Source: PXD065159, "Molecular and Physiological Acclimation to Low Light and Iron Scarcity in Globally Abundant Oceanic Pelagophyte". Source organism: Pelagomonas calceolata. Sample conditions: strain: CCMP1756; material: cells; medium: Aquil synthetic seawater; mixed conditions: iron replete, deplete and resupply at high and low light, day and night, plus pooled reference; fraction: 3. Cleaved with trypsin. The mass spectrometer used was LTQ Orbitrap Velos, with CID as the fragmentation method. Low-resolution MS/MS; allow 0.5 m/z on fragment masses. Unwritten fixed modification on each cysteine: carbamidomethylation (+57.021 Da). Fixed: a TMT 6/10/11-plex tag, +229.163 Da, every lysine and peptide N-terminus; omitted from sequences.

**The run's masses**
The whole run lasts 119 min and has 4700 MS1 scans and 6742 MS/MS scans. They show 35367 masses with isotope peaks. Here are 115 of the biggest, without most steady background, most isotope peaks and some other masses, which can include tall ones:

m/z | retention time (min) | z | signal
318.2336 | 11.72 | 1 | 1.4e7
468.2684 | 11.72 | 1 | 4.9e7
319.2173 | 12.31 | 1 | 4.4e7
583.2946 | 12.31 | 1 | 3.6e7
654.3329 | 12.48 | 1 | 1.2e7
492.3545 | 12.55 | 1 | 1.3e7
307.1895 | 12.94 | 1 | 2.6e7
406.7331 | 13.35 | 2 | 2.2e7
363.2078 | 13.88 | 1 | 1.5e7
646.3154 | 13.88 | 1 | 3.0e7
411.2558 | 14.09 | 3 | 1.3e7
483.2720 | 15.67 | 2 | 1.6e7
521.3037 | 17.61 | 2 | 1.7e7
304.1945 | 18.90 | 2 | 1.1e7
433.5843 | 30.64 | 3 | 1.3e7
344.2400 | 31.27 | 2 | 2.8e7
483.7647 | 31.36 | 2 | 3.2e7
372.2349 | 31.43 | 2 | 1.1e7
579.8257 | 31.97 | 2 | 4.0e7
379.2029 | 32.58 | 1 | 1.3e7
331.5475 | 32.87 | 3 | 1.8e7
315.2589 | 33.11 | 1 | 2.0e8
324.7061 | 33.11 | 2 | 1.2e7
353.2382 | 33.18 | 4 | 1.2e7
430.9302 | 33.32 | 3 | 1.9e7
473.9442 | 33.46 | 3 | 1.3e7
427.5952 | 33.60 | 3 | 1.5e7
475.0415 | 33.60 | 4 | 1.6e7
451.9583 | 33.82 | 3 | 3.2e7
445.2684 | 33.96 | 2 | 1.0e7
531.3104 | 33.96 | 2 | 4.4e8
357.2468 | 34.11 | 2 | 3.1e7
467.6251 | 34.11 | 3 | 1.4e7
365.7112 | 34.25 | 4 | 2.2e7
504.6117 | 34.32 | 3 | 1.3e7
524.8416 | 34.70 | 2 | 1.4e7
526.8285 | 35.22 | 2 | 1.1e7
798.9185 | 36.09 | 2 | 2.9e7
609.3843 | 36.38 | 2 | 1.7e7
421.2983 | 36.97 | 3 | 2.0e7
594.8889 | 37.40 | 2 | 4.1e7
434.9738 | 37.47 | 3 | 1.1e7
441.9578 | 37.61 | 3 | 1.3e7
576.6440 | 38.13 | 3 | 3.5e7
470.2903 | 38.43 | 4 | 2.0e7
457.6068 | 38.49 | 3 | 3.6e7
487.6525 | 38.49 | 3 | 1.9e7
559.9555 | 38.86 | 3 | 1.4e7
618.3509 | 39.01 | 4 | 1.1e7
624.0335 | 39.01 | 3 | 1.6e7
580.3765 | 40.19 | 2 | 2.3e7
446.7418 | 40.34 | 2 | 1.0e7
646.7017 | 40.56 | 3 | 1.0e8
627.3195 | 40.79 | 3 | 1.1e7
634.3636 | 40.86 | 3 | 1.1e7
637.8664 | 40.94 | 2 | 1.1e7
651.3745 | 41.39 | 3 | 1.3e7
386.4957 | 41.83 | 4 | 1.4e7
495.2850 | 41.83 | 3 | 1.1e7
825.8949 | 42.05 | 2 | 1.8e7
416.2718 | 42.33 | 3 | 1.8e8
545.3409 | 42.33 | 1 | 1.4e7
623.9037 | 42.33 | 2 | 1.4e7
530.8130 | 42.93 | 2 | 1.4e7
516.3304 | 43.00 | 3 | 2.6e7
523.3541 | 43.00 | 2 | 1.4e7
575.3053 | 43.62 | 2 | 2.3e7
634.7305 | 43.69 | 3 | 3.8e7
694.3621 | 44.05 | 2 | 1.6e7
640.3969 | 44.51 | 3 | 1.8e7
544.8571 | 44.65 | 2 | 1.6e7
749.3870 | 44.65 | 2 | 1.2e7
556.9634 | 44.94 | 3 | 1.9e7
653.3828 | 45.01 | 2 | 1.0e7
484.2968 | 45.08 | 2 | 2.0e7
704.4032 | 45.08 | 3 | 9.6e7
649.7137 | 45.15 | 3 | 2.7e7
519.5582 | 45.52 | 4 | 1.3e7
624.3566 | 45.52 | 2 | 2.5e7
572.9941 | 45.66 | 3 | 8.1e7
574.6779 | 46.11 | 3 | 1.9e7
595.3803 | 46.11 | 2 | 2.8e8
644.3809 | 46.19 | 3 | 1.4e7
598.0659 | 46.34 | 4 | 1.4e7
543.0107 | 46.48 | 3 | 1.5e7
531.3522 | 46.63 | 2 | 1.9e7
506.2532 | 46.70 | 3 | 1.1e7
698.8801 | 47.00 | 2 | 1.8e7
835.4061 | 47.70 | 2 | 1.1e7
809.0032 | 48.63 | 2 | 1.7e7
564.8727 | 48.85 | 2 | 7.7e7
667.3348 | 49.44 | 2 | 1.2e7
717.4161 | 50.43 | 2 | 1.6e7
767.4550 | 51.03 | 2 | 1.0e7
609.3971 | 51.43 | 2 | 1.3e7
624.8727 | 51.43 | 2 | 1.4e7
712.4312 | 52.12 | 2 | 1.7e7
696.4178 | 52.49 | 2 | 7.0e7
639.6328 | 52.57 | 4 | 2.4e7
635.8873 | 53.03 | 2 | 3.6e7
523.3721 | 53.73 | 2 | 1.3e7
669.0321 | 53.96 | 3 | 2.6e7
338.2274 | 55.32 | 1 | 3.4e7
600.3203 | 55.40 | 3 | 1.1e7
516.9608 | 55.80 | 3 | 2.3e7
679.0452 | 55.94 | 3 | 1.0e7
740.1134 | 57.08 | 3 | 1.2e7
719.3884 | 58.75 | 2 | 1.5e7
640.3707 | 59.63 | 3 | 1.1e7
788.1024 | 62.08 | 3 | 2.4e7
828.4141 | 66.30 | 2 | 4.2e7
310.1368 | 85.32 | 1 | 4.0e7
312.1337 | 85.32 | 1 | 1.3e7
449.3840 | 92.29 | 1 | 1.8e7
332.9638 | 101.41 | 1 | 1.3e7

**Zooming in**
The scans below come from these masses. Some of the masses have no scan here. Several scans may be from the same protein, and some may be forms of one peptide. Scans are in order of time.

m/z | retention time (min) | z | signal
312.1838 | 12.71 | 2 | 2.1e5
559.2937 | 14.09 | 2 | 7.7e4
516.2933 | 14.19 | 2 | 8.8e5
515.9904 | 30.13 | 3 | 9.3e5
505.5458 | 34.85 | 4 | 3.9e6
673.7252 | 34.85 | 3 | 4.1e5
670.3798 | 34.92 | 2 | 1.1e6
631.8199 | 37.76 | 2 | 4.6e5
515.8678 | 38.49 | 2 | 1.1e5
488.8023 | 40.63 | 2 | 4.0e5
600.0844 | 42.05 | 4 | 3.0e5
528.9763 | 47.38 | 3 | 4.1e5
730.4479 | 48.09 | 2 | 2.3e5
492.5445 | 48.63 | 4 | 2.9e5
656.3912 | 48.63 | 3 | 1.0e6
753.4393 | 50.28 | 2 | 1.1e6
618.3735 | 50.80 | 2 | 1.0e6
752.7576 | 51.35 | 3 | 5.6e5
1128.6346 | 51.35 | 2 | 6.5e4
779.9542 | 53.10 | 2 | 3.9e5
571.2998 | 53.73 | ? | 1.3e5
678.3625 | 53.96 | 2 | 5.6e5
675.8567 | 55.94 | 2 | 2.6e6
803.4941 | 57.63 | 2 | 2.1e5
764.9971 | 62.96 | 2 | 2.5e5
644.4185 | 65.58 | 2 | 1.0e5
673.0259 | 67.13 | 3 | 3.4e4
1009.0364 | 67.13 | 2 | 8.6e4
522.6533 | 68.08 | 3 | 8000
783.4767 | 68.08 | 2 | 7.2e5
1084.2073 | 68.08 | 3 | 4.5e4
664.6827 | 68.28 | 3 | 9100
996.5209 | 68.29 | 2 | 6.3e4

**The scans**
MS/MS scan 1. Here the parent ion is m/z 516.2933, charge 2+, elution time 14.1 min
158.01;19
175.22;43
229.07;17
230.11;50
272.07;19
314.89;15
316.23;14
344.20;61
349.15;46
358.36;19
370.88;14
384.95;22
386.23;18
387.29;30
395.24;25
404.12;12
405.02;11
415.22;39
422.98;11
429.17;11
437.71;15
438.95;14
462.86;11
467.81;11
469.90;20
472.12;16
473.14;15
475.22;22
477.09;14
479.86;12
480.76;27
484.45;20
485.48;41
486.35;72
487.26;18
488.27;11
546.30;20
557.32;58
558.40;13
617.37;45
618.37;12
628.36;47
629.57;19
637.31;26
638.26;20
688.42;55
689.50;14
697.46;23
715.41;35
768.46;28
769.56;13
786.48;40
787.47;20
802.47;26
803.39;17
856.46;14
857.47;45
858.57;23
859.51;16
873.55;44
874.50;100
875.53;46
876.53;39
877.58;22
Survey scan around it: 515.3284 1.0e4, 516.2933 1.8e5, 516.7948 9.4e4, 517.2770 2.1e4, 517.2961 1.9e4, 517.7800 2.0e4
Labelled peaks: 175.22 [y1 +R], 404.12 [y4 +SAA], 475.22 [y5 +A], 546.30 [y6 +A], 617.37 [y7 +A], 688.42 [y8 +A], 344.20 [b1 +N], 415.22 [b2 +A], 486.35 [b3 +A], 557.32 [b4 +A], 628.36 [b5 +A], 715.41 [b6 +S], 786.48 [b7 +A], 857.47 [b8 +A], 386.23 [y4-H2O], 697.46 [b6-H2O], 768.46 [b7-H2O], 316.23 [a1], 387.29 [a2], 487.26 [b3 M+1], 558.40 [b4 M+1], 618.37 [y7 M+1], 689.50 [y8 M+1], 769.56 [b7-H2O M+1], 787.47 [b7 M+1], 858.57 [b8 M+1]
Likeliest peptide: NAAAASAAR, 0.99
Protein: Uncharacterized protein (PCAL00307_LOCUS7342, A0A7S4E642)

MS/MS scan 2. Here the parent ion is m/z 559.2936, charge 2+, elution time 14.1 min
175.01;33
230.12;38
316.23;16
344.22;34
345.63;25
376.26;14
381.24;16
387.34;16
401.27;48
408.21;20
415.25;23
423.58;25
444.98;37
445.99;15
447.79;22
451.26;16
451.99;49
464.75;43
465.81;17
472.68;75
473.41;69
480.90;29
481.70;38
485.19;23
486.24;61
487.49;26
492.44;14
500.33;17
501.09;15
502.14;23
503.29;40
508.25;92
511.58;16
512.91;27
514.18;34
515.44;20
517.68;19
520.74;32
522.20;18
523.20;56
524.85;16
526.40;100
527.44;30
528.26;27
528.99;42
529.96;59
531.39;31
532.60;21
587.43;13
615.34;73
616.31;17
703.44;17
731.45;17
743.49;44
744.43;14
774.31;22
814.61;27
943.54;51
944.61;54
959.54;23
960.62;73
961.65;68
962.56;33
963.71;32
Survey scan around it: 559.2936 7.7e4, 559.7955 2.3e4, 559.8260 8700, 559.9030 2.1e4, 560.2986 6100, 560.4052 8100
Labelled peaks: 175.01 [y1 +R], 503.29 [y4 +QAE], 703.44 [y6 +AE], 774.31 [y7 +A], 344.22 [b1 +N], 415.25 [b2 +A], 486.24 [b3 +A], 615.34 [b4 +E], 743.49 [b5 +Q], 814.61 [b6 +A], 943.54 [b7 +E], 485.19 [y4-H2O], 316.23 [a1], 387.34 [a2], 616.31 [b4 M+1], 744.43 [b5 M+1]
Likeliest peptide: NAAEQAER, 0.90
Protein: Uncharacterized protein (PECAL_3P28040, A0A8J2SKU4)

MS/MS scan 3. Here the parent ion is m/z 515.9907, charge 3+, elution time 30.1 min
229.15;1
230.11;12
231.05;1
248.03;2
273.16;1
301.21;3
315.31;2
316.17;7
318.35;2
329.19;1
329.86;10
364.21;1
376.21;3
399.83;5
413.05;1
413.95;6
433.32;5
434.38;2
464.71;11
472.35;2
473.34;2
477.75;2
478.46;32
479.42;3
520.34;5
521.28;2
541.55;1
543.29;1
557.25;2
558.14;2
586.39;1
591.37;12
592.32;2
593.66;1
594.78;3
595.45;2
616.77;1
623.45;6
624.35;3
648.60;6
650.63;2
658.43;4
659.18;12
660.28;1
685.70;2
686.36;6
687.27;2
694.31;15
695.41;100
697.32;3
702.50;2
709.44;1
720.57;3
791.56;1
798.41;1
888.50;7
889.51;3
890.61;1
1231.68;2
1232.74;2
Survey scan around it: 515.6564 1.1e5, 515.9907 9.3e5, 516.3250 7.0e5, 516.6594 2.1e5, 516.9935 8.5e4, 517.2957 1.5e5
Labelled peaks: 376.21 [y1 +K], 433.32 [y2 +G], 520.34 [y3 +S], 591.37 [y4 +A], 888.50 [y7 +PAE], 623.45 [y8(2+) +K], 301.21 [b1 +A], 658.43 [b2 +K], 329.86 [b2(2+)], 413.95 [b4(2+) +PA], 478.46 [b5(2+) +E], 434.38 [y2 M+1], 521.28 [y3 M+1], 592.32 [y4 M+1], 889.51 [y7 M+1]
Likeliest peptide: AKPAEASGK, 0.99
Protein: Uncharacterized protein (PECAL_4P07620, A0A8J2WZ99)

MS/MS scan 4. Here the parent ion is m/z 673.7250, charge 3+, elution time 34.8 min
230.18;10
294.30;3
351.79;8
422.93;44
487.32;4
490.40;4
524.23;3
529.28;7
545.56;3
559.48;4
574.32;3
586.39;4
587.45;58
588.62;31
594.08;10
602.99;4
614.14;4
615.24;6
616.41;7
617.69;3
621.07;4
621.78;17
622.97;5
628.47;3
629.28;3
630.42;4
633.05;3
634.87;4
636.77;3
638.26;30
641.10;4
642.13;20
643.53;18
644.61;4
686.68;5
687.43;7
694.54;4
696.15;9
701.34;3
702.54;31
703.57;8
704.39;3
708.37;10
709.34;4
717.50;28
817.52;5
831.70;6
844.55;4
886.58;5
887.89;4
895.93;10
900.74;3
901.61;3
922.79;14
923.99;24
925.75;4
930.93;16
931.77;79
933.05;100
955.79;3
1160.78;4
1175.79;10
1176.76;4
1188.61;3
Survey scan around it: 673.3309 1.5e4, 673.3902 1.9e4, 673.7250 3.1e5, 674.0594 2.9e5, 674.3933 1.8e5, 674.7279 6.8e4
Labelled peaks: 490.40 [y3 +GGK], 844.55 [y6 +TRP], 422.93 [y6(2+)], 487.32 [y7(2+) +E], 602.99 [y9(2+) +AC], 702.54 [b2 +KD], 886.58 [b4 +LA], 1175.79 [b6 +CE], 594.08 [y9-H2O(2+)], 559.48 [a1], 587.45 [y4 or b1], 703.57 [b2 M+1], 1176.76 [b6 M+1]
Likeliest peptide: KDLACETRPGGK, 0.98
Protein: Uncharacterized protein (PECAL_2P14040, A0A8J2SJY7)

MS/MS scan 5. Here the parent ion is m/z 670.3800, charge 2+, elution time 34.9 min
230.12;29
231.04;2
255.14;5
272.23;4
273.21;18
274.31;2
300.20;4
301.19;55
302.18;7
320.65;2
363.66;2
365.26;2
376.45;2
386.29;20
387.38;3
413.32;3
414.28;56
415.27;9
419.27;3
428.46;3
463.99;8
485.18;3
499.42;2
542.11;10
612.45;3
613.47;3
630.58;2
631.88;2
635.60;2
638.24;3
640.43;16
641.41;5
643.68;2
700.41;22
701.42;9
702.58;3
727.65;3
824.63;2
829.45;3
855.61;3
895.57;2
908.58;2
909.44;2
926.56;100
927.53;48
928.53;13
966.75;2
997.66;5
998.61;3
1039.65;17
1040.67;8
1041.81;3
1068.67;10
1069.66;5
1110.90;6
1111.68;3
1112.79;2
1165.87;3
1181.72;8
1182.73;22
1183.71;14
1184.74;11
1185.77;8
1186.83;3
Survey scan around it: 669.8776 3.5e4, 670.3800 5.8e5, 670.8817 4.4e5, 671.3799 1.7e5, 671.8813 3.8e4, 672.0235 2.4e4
Labelled peaks: 272.23 [y2 +PR], 700.41 [y7], 829.45 [y8 +E], 463.99 [y9(2+) +P], 1039.65 [y10 +I], 301.19 [b1 +A], 640.43 [b4 +IPE], 855.61 [b6 +SQ], 997.66 [b8 +AA], 1068.67 [b9 +A], 255.14 [y2-NH3], 273.21 [a1], 386.29 [a2], 612.45 [a4], 414.28 [y4 or b2], 926.56 [y9 or b7], 641.41 [b4 M+1], 701.42 [y7 M+1], 998.61 [b8 M+1], 1040.67 [y10 M+1], 1069.66 [b9 M+1]
Likeliest peptide: AIPESQAAAPR, 0.99
Protein: SET domain-containing protein (PECAL_6P00160, A0A8J2WRZ4)

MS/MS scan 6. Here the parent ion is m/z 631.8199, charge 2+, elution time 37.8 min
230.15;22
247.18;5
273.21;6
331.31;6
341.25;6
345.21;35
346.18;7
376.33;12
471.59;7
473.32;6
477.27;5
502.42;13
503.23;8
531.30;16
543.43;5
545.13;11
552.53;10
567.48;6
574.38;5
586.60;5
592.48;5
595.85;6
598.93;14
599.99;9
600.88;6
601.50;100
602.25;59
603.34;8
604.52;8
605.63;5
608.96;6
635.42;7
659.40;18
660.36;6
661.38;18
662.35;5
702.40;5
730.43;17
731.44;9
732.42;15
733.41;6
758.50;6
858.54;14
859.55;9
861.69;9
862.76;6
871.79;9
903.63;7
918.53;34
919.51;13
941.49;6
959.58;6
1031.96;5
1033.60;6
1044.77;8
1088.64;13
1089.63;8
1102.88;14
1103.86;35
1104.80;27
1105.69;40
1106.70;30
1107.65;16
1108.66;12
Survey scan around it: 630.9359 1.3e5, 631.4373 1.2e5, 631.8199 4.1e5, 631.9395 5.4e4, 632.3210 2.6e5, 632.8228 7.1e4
Labelled peaks: 661.38 [y6], 331.31 [y6(2+)], 732.42 [y7 +A], 918.53 [y8 +W], 345.21 [b1 +D], 531.30 [b2 +W], 659.40 [b4 +AG], 730.43 [b5 +A], 858.54 [b6 +Q], 959.58 [b7 +T], 1088.64 [b8 +E], 941.49 [b7-H2O], 574.38 [a3], 702.40 [a5], 660.36 [b4 M+1], 662.35 [y6 M+1], 731.44 [b5 M+1], 733.41 [y7 M+1], 859.55 [b6 M+1], 919.51 [y8 M+1], 1089.63 [b8 M+1]
Likeliest peptide: DWAGAQTER, 0.99
Protein: B box-type domain-containing protein (PECAL_1P15180, A0A8J2WQT3)

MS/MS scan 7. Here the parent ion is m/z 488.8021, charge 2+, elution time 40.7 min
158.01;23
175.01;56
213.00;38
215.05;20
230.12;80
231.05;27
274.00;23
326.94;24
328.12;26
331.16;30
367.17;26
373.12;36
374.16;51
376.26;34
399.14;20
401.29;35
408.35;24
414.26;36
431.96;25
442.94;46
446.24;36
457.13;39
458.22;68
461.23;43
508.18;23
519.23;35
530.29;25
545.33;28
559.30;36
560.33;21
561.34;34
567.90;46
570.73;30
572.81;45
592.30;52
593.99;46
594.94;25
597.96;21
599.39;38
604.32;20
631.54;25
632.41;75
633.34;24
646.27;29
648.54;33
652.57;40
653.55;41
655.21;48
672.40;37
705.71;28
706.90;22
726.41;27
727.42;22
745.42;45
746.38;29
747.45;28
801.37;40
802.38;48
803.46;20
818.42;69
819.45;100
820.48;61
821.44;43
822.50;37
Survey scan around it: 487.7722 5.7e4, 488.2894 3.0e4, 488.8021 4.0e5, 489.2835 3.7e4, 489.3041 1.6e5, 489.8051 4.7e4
Labelled peaks: 175.01 [y1 +R], 458.22 [y4 +ILG], 559.30 [y5 +T], 646.27 [y6 +S], 331.16 [b1 +T], 519.23 [b3 +ST], 745.42 [b5 +IL], 802.38 [b6 +G], 158.01 [y1-NH3], 215.05 [y2-NH3], 328.12 [y3-NH3], 604.32 [a4], 803.46 [b6 M+1]
Likeliest peptide: TSTILGR, 0.98
Protein: B box-type domain-containing protein (PECAL_1P15180, A0A8J2WQT3)

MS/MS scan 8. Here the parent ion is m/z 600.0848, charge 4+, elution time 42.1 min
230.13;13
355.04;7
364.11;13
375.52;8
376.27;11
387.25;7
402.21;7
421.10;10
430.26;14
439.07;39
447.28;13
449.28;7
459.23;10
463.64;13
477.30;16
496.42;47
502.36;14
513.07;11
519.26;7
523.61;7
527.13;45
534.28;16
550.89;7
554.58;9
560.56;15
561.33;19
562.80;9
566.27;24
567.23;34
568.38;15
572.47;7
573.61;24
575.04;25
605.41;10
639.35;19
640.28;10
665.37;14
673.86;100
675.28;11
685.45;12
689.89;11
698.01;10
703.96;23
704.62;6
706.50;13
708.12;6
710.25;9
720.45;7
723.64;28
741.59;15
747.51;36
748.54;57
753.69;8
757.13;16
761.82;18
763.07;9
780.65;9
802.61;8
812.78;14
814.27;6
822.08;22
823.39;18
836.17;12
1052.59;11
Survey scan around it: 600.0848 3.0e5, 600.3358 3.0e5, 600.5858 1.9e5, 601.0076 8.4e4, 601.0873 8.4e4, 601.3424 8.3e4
Labelled peaks: 376.27 [y1 +K], 447.28 [y2 +A], 534.28 [y3 +S], 605.41 [y4 +A], 720.45 [y5 +D], 439.07 [y6(2+) +R], 496.42 [y7(2+) +D], 449.28 [y10(3+) +PQE], 836.17 [y13(2+) +LLV], 364.11 [b4(2+)], 477.30 [b6(2+) +LL], 1052.59 [b7 +V], 527.13 [b7(2+)], 639.35 [b9(2+) +PQ], 703.96 [b10(2+) +E], 761.82 [b11(2+) +D], 430.26 [y2-NH3], 823.39 [b5-NH3]
Likeliest peptide: DRPELLVPQEDRDASAK, 0.99
Protein: Uncharacterized protein (PECAL_2P14040, A0A8J2SJY7)

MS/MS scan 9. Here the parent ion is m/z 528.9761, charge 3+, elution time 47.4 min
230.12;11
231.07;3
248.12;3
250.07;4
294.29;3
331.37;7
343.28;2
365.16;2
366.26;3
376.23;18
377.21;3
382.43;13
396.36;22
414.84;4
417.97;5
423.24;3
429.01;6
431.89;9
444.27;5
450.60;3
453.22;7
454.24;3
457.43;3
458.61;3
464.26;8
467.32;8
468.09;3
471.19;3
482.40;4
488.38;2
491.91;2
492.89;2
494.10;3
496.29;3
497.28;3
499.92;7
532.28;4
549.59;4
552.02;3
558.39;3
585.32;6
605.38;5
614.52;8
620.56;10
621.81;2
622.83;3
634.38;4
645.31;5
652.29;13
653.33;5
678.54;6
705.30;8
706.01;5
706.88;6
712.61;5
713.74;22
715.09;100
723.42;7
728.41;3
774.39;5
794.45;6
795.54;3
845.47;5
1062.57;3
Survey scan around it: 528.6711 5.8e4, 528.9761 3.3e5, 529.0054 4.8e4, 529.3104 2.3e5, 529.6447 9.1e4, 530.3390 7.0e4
Labelled peaks: 376.23 [y1 +K], 652.29 [y3 +EF], 723.42 [y4 +A], 794.45 [y5 +A], 343.28 [b1 +L], 396.36 [b4(2+) +RYE], 431.89 [b5(2+) +A], 467.32 [b6(2+) +A], 1062.57 [b7 +E], 605.38 [b8(2+) +F], 377.21 [y1 M+1], 653.33 [y3 M+1], 795.54 [y5 M+1]
Likeliest peptide: LRYEAAEFK, 0.99
Protein: Proteasome alpha-type subunits domain-containing protein (PCAL00307_LOCUS17055, A0A7S4EB70)

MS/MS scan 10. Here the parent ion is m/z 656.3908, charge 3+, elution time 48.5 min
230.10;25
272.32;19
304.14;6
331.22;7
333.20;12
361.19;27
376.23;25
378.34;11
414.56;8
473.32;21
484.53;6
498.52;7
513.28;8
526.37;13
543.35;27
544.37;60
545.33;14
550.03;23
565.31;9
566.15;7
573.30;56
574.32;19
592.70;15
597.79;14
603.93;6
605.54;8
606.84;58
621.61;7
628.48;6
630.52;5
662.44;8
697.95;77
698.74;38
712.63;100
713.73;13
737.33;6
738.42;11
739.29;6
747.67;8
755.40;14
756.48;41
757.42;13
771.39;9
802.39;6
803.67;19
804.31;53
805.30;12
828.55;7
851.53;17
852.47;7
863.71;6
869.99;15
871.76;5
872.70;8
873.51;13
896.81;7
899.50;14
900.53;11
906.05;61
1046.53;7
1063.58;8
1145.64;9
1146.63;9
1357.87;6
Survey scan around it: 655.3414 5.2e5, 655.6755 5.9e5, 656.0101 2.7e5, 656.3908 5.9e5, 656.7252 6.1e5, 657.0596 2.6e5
Labelled peaks: 376.23 [y1 +K], 473.32 [y2 +P], 544.37 [y3 +A], 756.48 [y5 +PD], 662.44 [y8(2+) +PKL], 697.95 [y9(2+) +A], 755.40 [y10(2+) +D], 804.31 [y11(2+) +P], 361.19 [b1 +M], 573.30 [b3 +PD], 550.03 [b6(2+) +APK], 606.84 [b7(2+) +L], 712.63 [b9(2+) +PD], 526.37 [y3-H2O], 738.42 [y5-H2O], 851.53 [y6-H2O], 333.20 [a1], 574.32 [b3 M+1], 739.29 [y5-H2O M+1], 757.42 [y5 M+1]
Likeliest peptide: MPDAPKLPDAPK, 0.99
Protein: Uncharacterized protein (PECAL_2P14040, A0A8J2SJY7)

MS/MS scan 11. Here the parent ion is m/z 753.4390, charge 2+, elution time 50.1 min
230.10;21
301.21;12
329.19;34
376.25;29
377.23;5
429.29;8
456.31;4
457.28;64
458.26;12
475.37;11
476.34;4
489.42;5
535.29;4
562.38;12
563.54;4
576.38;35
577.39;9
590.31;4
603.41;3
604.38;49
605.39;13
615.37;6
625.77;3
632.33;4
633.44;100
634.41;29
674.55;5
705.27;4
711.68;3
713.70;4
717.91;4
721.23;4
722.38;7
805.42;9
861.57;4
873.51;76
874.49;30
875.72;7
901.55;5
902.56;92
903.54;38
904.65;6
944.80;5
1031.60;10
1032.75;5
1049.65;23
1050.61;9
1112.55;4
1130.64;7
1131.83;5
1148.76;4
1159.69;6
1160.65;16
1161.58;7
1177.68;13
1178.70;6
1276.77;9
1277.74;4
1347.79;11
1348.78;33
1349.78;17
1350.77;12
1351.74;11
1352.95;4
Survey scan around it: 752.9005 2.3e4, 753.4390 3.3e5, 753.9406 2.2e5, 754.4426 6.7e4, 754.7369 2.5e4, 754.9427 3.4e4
Labelled peaks: 376.25 [y1 +K], 475.37 [y2 +V], 562.38 [y3 +S], 633.44 [y4 +A], 805.42 [y6 +GD], 902.56 [y7 +P], 1049.65 [y8 +F], 1177.68 [y9 +Q], 329.19 [b1 +V], 457.28 [b2 +Q], 604.38 [b3 +F], 873.51 [b6 +PGD], 1031.60 [b8 +AS], 1130.64 [b9 +V], 615.37 [y4-H2O], 1159.69 [y9-H2O], 1160.65 [y9-NH3], 1112.55 [b9-H2O], 301.21 [a1], 429.29 [a2], 576.38 [a3], 377.23 [y1 M+1], 458.26 [b2 M+1], 476.34 [y2 M+1], 563.54 [y3 M+1], 605.39 [b3 M+1], 634.41 [y4 M+1], 874.49 [b6 M+1], 903.54 [y7 M+1], 1032.75 [b8 M+1], 1050.61 [y8 M+1], 1131.83 [b9 M+1], 1161.58 [y9-NH3 M+1], 1178.70 [y9 M+1]
Likeliest peptide: VQFPGDASVK, 0.99
Protein: SET domain-containing protein (PECAL_6P00160, A0A8J2WRZ4)

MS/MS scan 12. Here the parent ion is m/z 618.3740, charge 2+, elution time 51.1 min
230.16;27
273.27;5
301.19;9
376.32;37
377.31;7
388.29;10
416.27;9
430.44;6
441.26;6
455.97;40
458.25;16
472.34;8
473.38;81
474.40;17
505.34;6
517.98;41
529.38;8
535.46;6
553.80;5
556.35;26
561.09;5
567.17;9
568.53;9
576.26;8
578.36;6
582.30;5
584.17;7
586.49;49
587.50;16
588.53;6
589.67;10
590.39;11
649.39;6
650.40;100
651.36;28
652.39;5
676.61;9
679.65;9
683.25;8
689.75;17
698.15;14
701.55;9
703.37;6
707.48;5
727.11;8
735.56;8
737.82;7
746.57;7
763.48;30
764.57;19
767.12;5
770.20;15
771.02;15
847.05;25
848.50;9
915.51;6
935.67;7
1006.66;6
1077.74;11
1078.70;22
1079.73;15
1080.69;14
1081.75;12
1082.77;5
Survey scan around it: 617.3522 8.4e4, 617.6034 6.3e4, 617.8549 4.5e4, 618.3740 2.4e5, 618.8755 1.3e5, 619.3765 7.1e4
Labelled peaks: 376.32 [y1 +K], 473.38 [y2 +P], 586.49 [y3 +I], 701.55 [y4 +D], 848.50 [y5 +F], 935.67 [y6 +S], 301.19 [b1 +A], 388.29 [b2 +S], 535.46 [b3 +F], 650.40 [b4 +D], 763.48 [b5 +I], 568.53 [y3-H2O], 273.27 [a1], 735.56 [a5], 377.31 [y1 M+1], 474.40 [y2 M+1], 587.50 [y3 M+1], 651.36 [b4 M+1], 764.57 [b5 M+1]
Likeliest peptide: ASFDIPK, 0.90
Protein: Uncharacterized protein (PECAL_2P14040, A0A8J2SJY7)

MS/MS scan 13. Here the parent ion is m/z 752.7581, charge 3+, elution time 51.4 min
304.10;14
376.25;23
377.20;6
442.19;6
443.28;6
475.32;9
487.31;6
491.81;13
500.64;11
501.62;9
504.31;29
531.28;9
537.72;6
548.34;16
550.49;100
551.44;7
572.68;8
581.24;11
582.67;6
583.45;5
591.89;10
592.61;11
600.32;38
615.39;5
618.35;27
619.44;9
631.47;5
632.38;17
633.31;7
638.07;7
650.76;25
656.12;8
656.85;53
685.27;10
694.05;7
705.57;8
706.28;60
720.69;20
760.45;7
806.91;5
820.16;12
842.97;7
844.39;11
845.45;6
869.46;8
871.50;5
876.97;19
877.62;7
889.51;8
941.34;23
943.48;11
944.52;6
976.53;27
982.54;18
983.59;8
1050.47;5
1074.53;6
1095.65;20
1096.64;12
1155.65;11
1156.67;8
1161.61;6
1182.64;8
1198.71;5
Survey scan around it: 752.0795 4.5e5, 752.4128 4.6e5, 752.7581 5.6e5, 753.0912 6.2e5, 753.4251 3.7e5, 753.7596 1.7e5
Labelled peaks: 376.25 [y1 +K], 504.31 [y2 +Q], 632.38 [y3 +Q], 760.45 [y4 +Q], 889.51 [y5 +E], 1074.53 [y7 +GQ], 1161.61 [y8 +S], 581.24 [y8(2+)], 638.07 [y9(2+) +L], 820.16 [y13(2+)], 531.28 [b3 +LTS], 618.35 [b4 +S], 869.46 [b7 +PPG], 982.54 [b8 +L], 491.81 [b8(2+)], 1095.65 [b9 +L], 548.34 [b9(2+)], 1182.64 [b10 +S], 591.89 [b10(2+)], 876.97 [b15(2+)], 941.34 [b16(2+) +Q], 487.31 [y2-NH3], 615.39 [y3-NH3], 871.50 [y5-H2O], 600.32 [b4-H2O], 377.20 [y1 M+1], 619.44 [b4 M+1], 633.31 [y3 M+1], 983.59 [b8 M+1], 1096.64 [b9 M+1]
Likeliest peptide: LTSSPPGLLSGQEQQQK, 0.99
Protein: SET domain-containing protein (PECAL_6P00160, A0A8J2WRZ4)

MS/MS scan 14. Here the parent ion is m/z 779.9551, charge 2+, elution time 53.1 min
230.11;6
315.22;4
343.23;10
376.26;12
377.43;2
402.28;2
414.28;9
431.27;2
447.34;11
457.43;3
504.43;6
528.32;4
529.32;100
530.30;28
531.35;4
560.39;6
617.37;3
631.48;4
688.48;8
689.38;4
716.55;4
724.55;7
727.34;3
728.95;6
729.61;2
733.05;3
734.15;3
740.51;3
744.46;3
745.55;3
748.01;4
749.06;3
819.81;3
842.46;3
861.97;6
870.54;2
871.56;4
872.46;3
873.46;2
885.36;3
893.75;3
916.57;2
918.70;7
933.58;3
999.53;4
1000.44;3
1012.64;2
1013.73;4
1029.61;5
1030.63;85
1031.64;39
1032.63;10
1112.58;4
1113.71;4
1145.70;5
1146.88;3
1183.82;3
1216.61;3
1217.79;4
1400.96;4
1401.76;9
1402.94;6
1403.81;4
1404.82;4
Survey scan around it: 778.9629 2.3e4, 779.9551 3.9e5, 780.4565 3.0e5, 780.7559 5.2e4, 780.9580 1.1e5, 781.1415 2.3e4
Labelled peaks: 376.26 [y1 +K], 447.34 [y2 +A], 560.39 [y3 +L], 631.48 [y4 +A], 688.48 [y5 +G], 933.58 [y7 +NM], 1030.63 [y8 +P], 1145.70 [y9 +D], 1216.61 [y10 +A], 343.23 [b1 +L], 414.28 [b2 +A], 529.32 [b3 +D], 740.51 [b5 +PN], 871.56 [b6 +M], 999.53 [b8 +GA], 1112.58 [b9 +L], 916.57 [y7-NH3], 1012.64 [y8-H2O], 315.22 [a1], 377.43 [y1 M+1], 530.30 [b3 M+1], 689.38 [y5 M+1], 872.46 [b6 M+1], 1000.44 [b8 M+1], 1031.64 [y8 M+1], 1146.88 [y9 M+1]
Likeliest peptide: LADPNMGALAK, 0.99
Protein: SET domain-containing protein (PECAL_6P00160, A0A8J2WRZ4)

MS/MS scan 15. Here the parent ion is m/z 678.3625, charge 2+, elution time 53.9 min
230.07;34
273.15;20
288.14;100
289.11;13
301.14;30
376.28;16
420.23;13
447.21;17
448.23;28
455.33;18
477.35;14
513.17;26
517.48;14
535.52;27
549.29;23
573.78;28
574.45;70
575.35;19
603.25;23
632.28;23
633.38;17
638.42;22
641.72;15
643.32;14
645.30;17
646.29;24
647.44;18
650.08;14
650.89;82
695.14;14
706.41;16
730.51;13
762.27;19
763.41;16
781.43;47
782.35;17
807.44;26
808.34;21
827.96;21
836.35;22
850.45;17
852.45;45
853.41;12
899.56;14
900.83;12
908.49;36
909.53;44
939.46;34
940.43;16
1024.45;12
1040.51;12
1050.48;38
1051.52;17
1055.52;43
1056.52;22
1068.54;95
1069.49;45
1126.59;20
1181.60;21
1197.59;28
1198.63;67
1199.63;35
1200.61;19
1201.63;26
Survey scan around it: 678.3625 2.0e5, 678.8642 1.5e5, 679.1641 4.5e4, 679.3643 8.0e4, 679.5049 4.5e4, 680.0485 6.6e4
Labelled peaks: 575.35 [y5], 706.41 [y6 +M], 807.44 [y7 +T], 908.49 [y8 +T], 1055.52 [y9 +F], 301.14 [b1 +A], 448.23 [b2 +F], 549.29 [b3 +T], 781.43 [b5 +TM], 852.45 [b6 +A], 939.46 [b7 +S], 1068.54 [b8 +E], 1181.60 [b9 +I], 632.28 [b4-H2O], 1050.48 [b8-H2O], 273.15 [a1], 420.23 [a2], 1040.51 [a8], 288.14 [y2 or y5(2+)], 782.35 [b5 M+1], 853.41 [b6 M+1], 940.43 [b7 M+1], 1051.52 [b8-H2O M+1], 1056.52 [y9 M+1], 1069.49 [b8 M+1]
Likeliest peptide: AFTTMASEIR, 0.99
Protein: Uncharacterized protein (PCAL00307_LOCUS5367, A0A6U1KLQ8)

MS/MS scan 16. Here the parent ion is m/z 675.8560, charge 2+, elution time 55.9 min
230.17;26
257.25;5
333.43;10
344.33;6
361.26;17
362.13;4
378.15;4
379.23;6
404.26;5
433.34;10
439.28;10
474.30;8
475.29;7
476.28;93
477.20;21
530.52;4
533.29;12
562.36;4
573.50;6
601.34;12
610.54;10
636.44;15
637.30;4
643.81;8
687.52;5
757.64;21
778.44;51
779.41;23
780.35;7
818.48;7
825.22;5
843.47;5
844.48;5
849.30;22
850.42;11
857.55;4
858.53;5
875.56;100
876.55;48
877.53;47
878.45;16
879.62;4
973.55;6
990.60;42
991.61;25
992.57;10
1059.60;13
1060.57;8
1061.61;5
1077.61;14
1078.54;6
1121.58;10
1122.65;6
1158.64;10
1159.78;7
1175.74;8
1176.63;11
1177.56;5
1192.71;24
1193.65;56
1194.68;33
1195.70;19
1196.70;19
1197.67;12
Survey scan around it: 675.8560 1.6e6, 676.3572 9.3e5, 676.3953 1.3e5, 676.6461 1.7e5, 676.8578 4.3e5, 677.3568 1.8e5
Labelled peaks: 474.30 [y4], 573.50 [y5 +V], 687.52 [y6 +N], 818.48 [y7 +M], 875.56 [y8 +G], 990.60 [y9 +D], 476.28 [b2 +MD], 533.29 [b3 +G], 778.44 [b5 +MN], 1077.61 [b8 +VLS], 1176.63 [b9 +V], 257.25 [y2-NH3], 857.55 [y8-H2O], 858.53 [y8-NH3], 1059.60 [b8-H2O], 1158.64 [b9-H2O], 333.43 [a1], 636.44 [a4], 361.26 [y3 or b1], 477.20 [b2 M+1], 779.41 [b5 M+1], 876.55 [y8 M+1], 991.61 [y9 M+1], 1078.54 [b8 M+1], 1177.56 [b9 M+1]
Likeliest peptide: MDGMNVLSVR, 0.99
Protein: Pyruvate dehydrogenase E1 component subunit alpha (PECAL_1P24060, A0A8J2SEA3)

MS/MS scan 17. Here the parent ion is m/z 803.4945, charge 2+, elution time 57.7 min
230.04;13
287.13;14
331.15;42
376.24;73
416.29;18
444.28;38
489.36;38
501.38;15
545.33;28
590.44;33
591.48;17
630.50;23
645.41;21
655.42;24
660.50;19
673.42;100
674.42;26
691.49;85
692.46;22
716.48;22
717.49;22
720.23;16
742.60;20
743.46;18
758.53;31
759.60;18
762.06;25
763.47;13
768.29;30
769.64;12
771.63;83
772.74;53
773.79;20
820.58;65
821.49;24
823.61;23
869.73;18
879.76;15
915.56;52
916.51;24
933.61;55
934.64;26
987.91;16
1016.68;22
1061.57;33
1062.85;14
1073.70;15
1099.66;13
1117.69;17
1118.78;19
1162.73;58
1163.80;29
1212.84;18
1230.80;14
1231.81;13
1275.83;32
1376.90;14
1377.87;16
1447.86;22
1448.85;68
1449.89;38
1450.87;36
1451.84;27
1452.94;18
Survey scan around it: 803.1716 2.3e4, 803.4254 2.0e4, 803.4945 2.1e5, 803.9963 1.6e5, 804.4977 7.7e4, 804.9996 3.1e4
Labelled peaks: 376.24 [y1 +K], 489.36 [y2 +L], 590.44 [y3 +T], 691.49 [y4 +T], 820.58 [y5 +E], 933.61 [y6 +L], 1061.57 [y7 +Q], 1162.73 [y8 +T], 1275.83 [y9 +I], 331.15 [b1 +T], 444.28 [b2 +I], 545.33 [b3 +T], 673.42 [b4 +Q], 915.56 [b6 +LE], 1016.68 [b7 +T], 1117.69 [b8 +T], 1230.80 [b9 +L], 655.42 [b4-H2O], 1099.66 [b8-H2O], 416.29 [a2], 645.41 [a4], 692.46 [y4 M+1], 821.49 [y5 M+1], 916.51 [b6 M+1], 934.64 [y6 M+1], 1163.80 [y8 M+1], 1231.81 [b9 M+1]
Likeliest peptide: TITQLETTLK, 0.99
Protein: Ribosome recycling factor domain-containing protein (PECAL_4P21850, A0A8J2SVV6)

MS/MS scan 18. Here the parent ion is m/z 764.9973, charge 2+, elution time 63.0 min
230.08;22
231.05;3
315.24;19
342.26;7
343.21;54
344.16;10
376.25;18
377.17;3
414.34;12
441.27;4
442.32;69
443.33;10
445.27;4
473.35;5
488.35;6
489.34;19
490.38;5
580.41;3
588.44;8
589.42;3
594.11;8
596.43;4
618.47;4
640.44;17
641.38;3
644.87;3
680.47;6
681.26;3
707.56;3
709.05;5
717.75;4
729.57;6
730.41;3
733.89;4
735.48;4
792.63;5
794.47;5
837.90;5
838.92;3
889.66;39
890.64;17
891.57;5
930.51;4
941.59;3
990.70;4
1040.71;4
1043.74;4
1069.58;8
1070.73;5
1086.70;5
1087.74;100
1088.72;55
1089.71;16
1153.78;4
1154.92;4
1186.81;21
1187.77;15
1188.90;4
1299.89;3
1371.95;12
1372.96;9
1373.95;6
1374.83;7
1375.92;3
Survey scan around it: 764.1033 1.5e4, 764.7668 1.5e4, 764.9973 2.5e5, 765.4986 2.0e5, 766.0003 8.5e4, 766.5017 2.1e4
Labelled peaks: 376.25 [y1 +K], 489.34 [y2 +L], 588.44 [y3 +V], 735.48 [y4 +F], 792.63 [y5 +G], 889.66 [y6 +P], 445.27 [y6(2+)], 990.70 [y7 +T], 1087.74 [y8 +P], 1186.81 [y9 +V], 594.11 [y9(2+)], 343.21 [b1 +I], 442.32 [b2 +V], 640.44 [b4 +PT], 794.47 [b6 +PG], 941.59 [b7 +F], 1040.71 [b8 +V], 1153.78 [b9 +L], 1069.58 [y8-H2O], 315.24 [a1], 414.34 [a2], 377.17 [y1 M+1], 443.33 [b2 M+1], 490.38 [y2 M+1], 589.42 [y3 M+1], 641.38 [b4 M+1], 890.64 [y6 M+1], 1088.72 [y8 M+1], 1187.77 [y9 M+1]
Likeliest peptide: IVPTPGFVLK, 0.99
Protein: PIH1 N-terminal domain-containing protein (PECAL_5P29020, A0A8J2T170)

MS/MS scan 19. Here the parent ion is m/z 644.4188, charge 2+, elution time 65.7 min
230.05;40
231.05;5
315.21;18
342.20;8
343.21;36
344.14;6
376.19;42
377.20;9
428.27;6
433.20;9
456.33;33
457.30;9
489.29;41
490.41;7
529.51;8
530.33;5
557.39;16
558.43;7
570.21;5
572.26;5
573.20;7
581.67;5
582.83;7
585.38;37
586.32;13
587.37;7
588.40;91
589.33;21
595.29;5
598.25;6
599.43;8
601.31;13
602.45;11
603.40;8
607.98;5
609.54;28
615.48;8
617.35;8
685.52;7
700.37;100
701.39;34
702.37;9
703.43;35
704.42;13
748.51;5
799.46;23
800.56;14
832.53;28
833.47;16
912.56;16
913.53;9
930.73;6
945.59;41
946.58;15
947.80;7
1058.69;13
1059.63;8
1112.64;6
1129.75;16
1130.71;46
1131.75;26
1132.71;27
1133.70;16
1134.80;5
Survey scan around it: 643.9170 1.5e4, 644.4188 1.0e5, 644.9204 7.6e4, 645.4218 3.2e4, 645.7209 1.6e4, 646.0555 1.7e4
Labelled peaks: 376.19 [y1 +K], 489.29 [y2 +L], 588.40 [y3 +V], 703.43 [y4 +D], 832.53 [y5 +E], 945.59 [y6 +L], 343.21 [b1 +L], 456.33 [b2 +L], 585.38 [b3 +E], 700.37 [b4 +D], 799.46 [b5 +V], 912.56 [b6 +L], 685.52 [y4-H2O], 315.21 [a1], 428.27 [a2], 557.39 [a3], 377.20 [y1 M+1], 457.30 [b2 M+1], 490.41 [y2 M+1], 586.32 [b3 M+1], 589.33 [y3 M+1], 701.39 [b4 M+1], 704.42 [y4 M+1], 800.56 [b5 M+1], 833.47 [y5 M+1], 913.53 [b6 M+1], 946.58 [y6 M+1]
Likeliest peptide: LLEDVLK, 0.99
Protein: Uncharacterized protein (PCAL00307_LOCUS21300, A0A7S4A725)

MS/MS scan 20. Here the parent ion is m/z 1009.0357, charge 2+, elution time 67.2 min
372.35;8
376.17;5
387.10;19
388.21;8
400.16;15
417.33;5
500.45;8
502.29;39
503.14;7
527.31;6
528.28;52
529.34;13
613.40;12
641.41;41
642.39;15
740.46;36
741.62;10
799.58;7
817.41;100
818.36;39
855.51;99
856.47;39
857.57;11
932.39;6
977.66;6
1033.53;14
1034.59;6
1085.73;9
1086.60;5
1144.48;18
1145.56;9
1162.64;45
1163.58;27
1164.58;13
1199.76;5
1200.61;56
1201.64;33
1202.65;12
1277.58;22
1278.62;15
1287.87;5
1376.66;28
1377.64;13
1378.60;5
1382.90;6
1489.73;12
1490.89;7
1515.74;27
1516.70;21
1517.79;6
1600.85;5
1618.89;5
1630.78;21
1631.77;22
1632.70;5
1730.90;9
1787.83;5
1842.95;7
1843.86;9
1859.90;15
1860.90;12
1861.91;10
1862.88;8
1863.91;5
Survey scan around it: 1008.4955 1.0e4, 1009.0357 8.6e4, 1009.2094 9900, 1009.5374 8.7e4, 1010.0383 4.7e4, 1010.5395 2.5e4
Labelled peaks: 387.10 [y3 +VLR], 502.29 [y4 +D], 817.41 [y7 +SLD], 932.39 [y8 +D], 1033.53 [y9 +T], 1162.64 [y10 +E], 1277.58 [y11 +D], 1376.66 [y12 +V], 1489.73 [y13 +I], 1730.90 [y15 +LQ], 400.16 [b2 +GL], 528.28 [b3 +Q], 641.41 [b4 +I], 740.46 [b5 +V], 855.51 [b6 +D], 1085.73 [b8 +ET], 1200.61 [b9 +D], 1515.74 [b12 +SLD], 1630.78 [b13 +D], 1842.95 [b15 +VL], 1144.48 [y10-H2O], 1600.85 [y14-NH3], 372.35 [a2], 500.45 [a3], 613.40 [a4], 503.14 [y4 M+1], 529.34 [b3 M+1], 642.39 [b4 M+1], 741.62 [b5 M+1], 818.36 [y7 M+1], 856.47 [b6 M+1], 1034.59 [y9 M+1], 1086.60 [b8 M+1], 1163.58 [y10 M+1], 1201.64 [b9 M+1], 1278.62 [y11 M+1], 1377.64 [y12 M+1], 1490.89 [y13 M+1], 1516.70 [b12 M+1], 1631.77 [b13 M+1], 1843.86 [b15 M+1]
Likeliest peptide: GLQIVDETDSLDDVLR, 0.99
Protein: CNNM transmembrane domain-containing protein (PCAL00307_LOCUS6428, A0A7S3ZR18)

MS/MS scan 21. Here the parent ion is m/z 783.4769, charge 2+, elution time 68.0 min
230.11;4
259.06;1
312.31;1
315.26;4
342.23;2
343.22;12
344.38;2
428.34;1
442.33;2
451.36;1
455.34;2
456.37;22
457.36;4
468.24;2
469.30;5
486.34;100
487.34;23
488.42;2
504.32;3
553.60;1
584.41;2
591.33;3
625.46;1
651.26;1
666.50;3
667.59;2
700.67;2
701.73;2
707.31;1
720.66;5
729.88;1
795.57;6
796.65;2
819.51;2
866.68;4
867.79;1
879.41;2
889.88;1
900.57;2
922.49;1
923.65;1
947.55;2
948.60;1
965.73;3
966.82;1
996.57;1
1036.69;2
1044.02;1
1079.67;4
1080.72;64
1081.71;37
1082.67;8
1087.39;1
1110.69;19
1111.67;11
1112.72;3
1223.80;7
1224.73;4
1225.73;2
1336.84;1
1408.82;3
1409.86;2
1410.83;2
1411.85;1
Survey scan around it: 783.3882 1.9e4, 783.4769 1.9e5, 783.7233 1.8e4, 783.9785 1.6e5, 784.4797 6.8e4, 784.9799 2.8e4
Labelled peaks: 486.34 [y4], 900.57 [y8], 1110.69 [y10 +PI], 1223.80 [y11 +L], 343.22 [b1 +I], 456.37 [b2 +L], 666.50 [b4 +PI], 795.57 [b5 +E], 866.68 [b6 +A], 965.73 [b7 +V], 1080.72 [b8 +D], 469.30 [y4-NH3], 315.26 [a1], 457.36 [b2 M+1], 487.34 [y4 M+1], 667.59 [b4 M+1], 796.65 [b5 M+1], 867.79 [b6 M+1], 966.82 [b7 M+1], 1081.71 [b8 M+1], 1111.67 [y10 M+1], 1224.73 [y11 M+1]
Likeliest peptide: ILPIEAVDPLTR, 0.99
Protein: Assimilatory sulfite reductase (ferredoxin) (PCAL00307_LOCUS11907, A0A7S3ZWP3)

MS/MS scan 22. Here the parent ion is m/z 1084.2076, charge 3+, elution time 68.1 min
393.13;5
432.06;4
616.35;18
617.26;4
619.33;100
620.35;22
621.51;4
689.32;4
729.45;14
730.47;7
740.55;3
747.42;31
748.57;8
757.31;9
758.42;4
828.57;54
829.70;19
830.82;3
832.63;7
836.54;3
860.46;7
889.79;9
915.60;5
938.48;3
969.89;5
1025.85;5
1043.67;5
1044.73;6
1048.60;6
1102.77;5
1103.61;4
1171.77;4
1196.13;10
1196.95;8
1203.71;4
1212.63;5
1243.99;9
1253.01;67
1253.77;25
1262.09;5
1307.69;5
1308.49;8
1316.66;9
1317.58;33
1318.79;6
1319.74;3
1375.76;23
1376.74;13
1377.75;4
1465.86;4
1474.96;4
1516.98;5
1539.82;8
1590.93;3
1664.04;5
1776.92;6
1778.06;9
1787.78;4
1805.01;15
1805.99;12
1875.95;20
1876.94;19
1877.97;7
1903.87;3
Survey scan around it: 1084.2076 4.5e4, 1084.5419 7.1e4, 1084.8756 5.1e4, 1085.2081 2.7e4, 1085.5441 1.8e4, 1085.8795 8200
Labelled peaks: 393.13 [y3 +AFR], 619.33 [y5 +PE], 747.42 [y6 +Q], 860.46 [y7 +L], 1203.71 [y10 +TNQ], 1375.76 [y12 +GD], 1262.09 [y23(2+)], 616.35 [b4], 729.45 [b5 +L], 828.57 [b6 +V], 915.60 [b7 +S], 1043.67 [b8 +Q], 1171.77 [b10 +GA], 832.63 [b14(2+)], 1776.92 [b15 +L], 1875.95 [b16 +V], 938.48 [b16(2+)], 1196.13 [b21(2+)], 1253.01 [b22(2+) +L], 1316.66 [b23(2+) +Q], 1307.69 [b23-H2O(2+)], 1243.99 [b22-H2O(2+) or b22-NH3(2+)], 617.26 [b4 M+1], 620.35 [y5 M+1], 730.47 [b5 M+1], 748.57 [y6 M+1], 829.70 [b6 M+1], 1376.74 [y12 M+1], 1876.94 [b16 M+1]
Likeliest peptide: SDAILVSQGADDDFLVGDTNQLQPEAFR, 0.99
Protein: S-formylglutathione hydrolase (PECAL_2P30210, A0A8J2WVD3)

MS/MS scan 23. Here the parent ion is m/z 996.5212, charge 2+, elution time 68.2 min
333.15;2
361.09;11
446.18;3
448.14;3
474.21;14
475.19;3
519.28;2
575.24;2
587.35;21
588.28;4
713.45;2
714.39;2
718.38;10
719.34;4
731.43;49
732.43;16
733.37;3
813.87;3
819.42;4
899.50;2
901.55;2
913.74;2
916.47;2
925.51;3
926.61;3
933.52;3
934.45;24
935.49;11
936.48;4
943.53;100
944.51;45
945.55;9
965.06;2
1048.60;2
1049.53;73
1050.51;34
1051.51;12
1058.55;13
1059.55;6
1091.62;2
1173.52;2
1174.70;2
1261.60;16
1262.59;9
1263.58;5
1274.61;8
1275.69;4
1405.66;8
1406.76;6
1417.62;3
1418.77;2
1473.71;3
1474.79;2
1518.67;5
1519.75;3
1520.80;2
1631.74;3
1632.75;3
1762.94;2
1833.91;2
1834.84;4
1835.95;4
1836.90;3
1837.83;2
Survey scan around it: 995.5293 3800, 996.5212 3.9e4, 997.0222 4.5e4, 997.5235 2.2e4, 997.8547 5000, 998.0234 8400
Labelled peaks: 575.24 [y5], 731.43 [y7 +GV], 943.53 [y9 +PD], 1058.55 [y10 +D], 1173.52 [y11 +D], 1274.61 [y12 +T], 1405.66 [y13 +M], 1518.67 [y14 +L], 1631.74 [y15 +L], 361.09 [b1 +M], 474.21 [b2 +L], 587.35 [b3 +L], 718.38 [b4 +M], 819.42 [b5 +T], 934.45 [b6 +D], 1049.53 [b7 +D], 1261.60 [b9 +PD], 1417.62 [b11 +GV], 713.45 [y7-H2O], 925.51 [y9-H2O], 916.47 [b6-H2O], 333.15 [a1], 446.18 [a2], 475.19 [b2 M+1], 588.28 [b3 M+1], 719.34 [b4 M+1], 732.43 [y7 M+1], 935.49 [b6 M+1], 944.51 [y9 M+1], 1050.51 [b7 M+1], 1059.55 [y10 M+1], 1174.70 [y11 M+1], 1262.59 [b9 M+1], 1275.69 [y12 M+1], 1406.76 [y13 M+1], 1418.77 [b11 M+1], 1519.75 [y14 M+1], 1632.75 [y15 M+1]
Likeliest peptide: MLLMTDDPDGVLSTVR, 0.99
Protein: Uncharacterized protein (PECAL_2P15770, A0A8J2SBI5)

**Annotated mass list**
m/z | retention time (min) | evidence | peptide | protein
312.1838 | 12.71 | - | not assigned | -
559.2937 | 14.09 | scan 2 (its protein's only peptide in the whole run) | NAAEQAER | Uncharacterized protein (A0A8J2SKU4) (rests on one peptide)
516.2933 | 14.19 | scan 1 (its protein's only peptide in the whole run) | NAAAASAAR | Uncharacterized protein (A0A7S4E642) (rests on one peptide)
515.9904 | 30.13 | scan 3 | AKPAEASGK | Uncharacterized protein (A0A8J2WZ99)
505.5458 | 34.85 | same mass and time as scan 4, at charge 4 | KDLACETRPGGK | Uncharacterized protein (A0A8J2SJY7)
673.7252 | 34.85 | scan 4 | KDLACETRPGGK | Uncharacterized protein (A0A8J2SJY7)
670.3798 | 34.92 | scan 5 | AIPESQAAAPR | SET domain-containing protein (A0A8J2WRZ4)
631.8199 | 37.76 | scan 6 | DWAGAQTER | B box-type domain-containing protein (A0A8J2WQT3)
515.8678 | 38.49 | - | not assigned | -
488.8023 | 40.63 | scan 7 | TSTILGR | B box-type domain-containing protein (A0A8J2WQT3)
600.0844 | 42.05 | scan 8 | DRPELLVPQEDRDASAK | Uncharacterized protein (A0A8J2SJY7)
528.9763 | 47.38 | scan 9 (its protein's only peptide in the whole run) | LRYEAAEFK | Proteasome alpha-type subunits domain-containing protein (A0A7S4EB70) (rests on one peptide)
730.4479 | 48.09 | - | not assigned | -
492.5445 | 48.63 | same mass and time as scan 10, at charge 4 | MPDAPKLPDAPK | Uncharacterized protein (A0A8J2SJY7)
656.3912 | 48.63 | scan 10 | MPDAPKLPDAPK | Uncharacterized protein (A0A8J2SJY7)
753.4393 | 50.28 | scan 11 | VQFPGDASVK | SET domain-containing protein (A0A8J2WRZ4)
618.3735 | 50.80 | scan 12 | ASFDIPK | Uncharacterized protein (A0A8J2SJY7)
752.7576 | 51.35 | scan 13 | LTSSPPGLLSGQEQQQK | SET domain-containing protein (A0A8J2WRZ4)
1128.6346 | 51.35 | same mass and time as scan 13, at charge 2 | LTSSPPGLLSGQEQQQK | SET domain-containing protein (A0A8J2WRZ4)
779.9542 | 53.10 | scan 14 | LADPNMGALAK | SET domain-containing protein (A0A8J2WRZ4)
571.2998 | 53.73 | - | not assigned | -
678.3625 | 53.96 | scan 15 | AFTTMASEIR | Uncharacterized protein (A0A6U1KLQ8)
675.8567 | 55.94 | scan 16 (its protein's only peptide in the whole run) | MDGMNVLSVR | Pyruvate dehydrogenase E1 component subunit alpha (A0A8J2SEA3) (rests on one peptide)
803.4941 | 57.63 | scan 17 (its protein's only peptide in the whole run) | TITQLETTLK | Ribosome recycling factor domain-containing protein (A0A8J2SVV6) (rests on one peptide)
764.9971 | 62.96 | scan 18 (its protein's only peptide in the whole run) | IVPTPGFVLK | PIH1 N-terminal domain-containing protein (A0A8J2T170) (rests on one peptide)
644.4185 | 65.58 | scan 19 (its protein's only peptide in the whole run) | LLEDVLK | Uncharacterized protein (A0A7S4A725) (rests on one peptide)
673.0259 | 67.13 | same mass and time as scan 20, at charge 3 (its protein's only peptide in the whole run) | GLQIVDETDSLDDVLR | CNNM transmembrane domain-containing protein (A0A7S3ZR18) (rests on one peptide)
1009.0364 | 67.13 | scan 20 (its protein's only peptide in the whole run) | GLQIVDETDSLDDVLR | CNNM transmembrane domain-containing protein (A0A7S3ZR18) (rests on one peptide)
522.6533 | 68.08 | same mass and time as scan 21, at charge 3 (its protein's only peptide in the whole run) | ILPIEAVDPLTR | Assimilatory sulfite reductase (ferredoxin) (A0A7S3ZWP3) (rests on one peptide)
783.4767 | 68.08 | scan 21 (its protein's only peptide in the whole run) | ILPIEAVDPLTR | Assimilatory sulfite reductase (ferredoxin) (A0A7S3ZWP3) (rests on one peptide)
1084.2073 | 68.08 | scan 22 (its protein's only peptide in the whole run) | SDAILVSQGADDDFLVGDTNQLQPEAFR | S-formylglutathione hydrolase (A0A8J2WVD3) (rests on one peptide)
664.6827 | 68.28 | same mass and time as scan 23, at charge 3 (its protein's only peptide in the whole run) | MLLMTDDPDGVLSTVR | Uncharacterized protein (A0A8J2SBI5) (rests on one peptide)
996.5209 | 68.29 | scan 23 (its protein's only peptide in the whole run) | MLLMTDDPDGVLSTVR | Uncharacterized protein (A0A8J2SBI5) (rests on one peptide)

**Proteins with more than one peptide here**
- Scans 4, 8, 10 and 12: 4 peptides of Uncharacterized protein (PECAL_2P14040, A0A8J2SJY7). These scans cover residues 222-233, 404-410, 420-436 and 474-485 of its 496 residues.
- Scans 5, 11, 13 and 14: 4 peptides of SET domain-containing protein (PECAL_6P00160, A0A8J2WRZ4). These scans cover residues 183-193, 235-251, 594-603 and 612-622 of its 1521 residues.
- Scans 6 and 7: 2 peptides of B box-type domain-containing protein (PECAL_1P15180, A0A8J2WQT3). These scans cover residues 433-441 and 982-988 of its 2175 residues.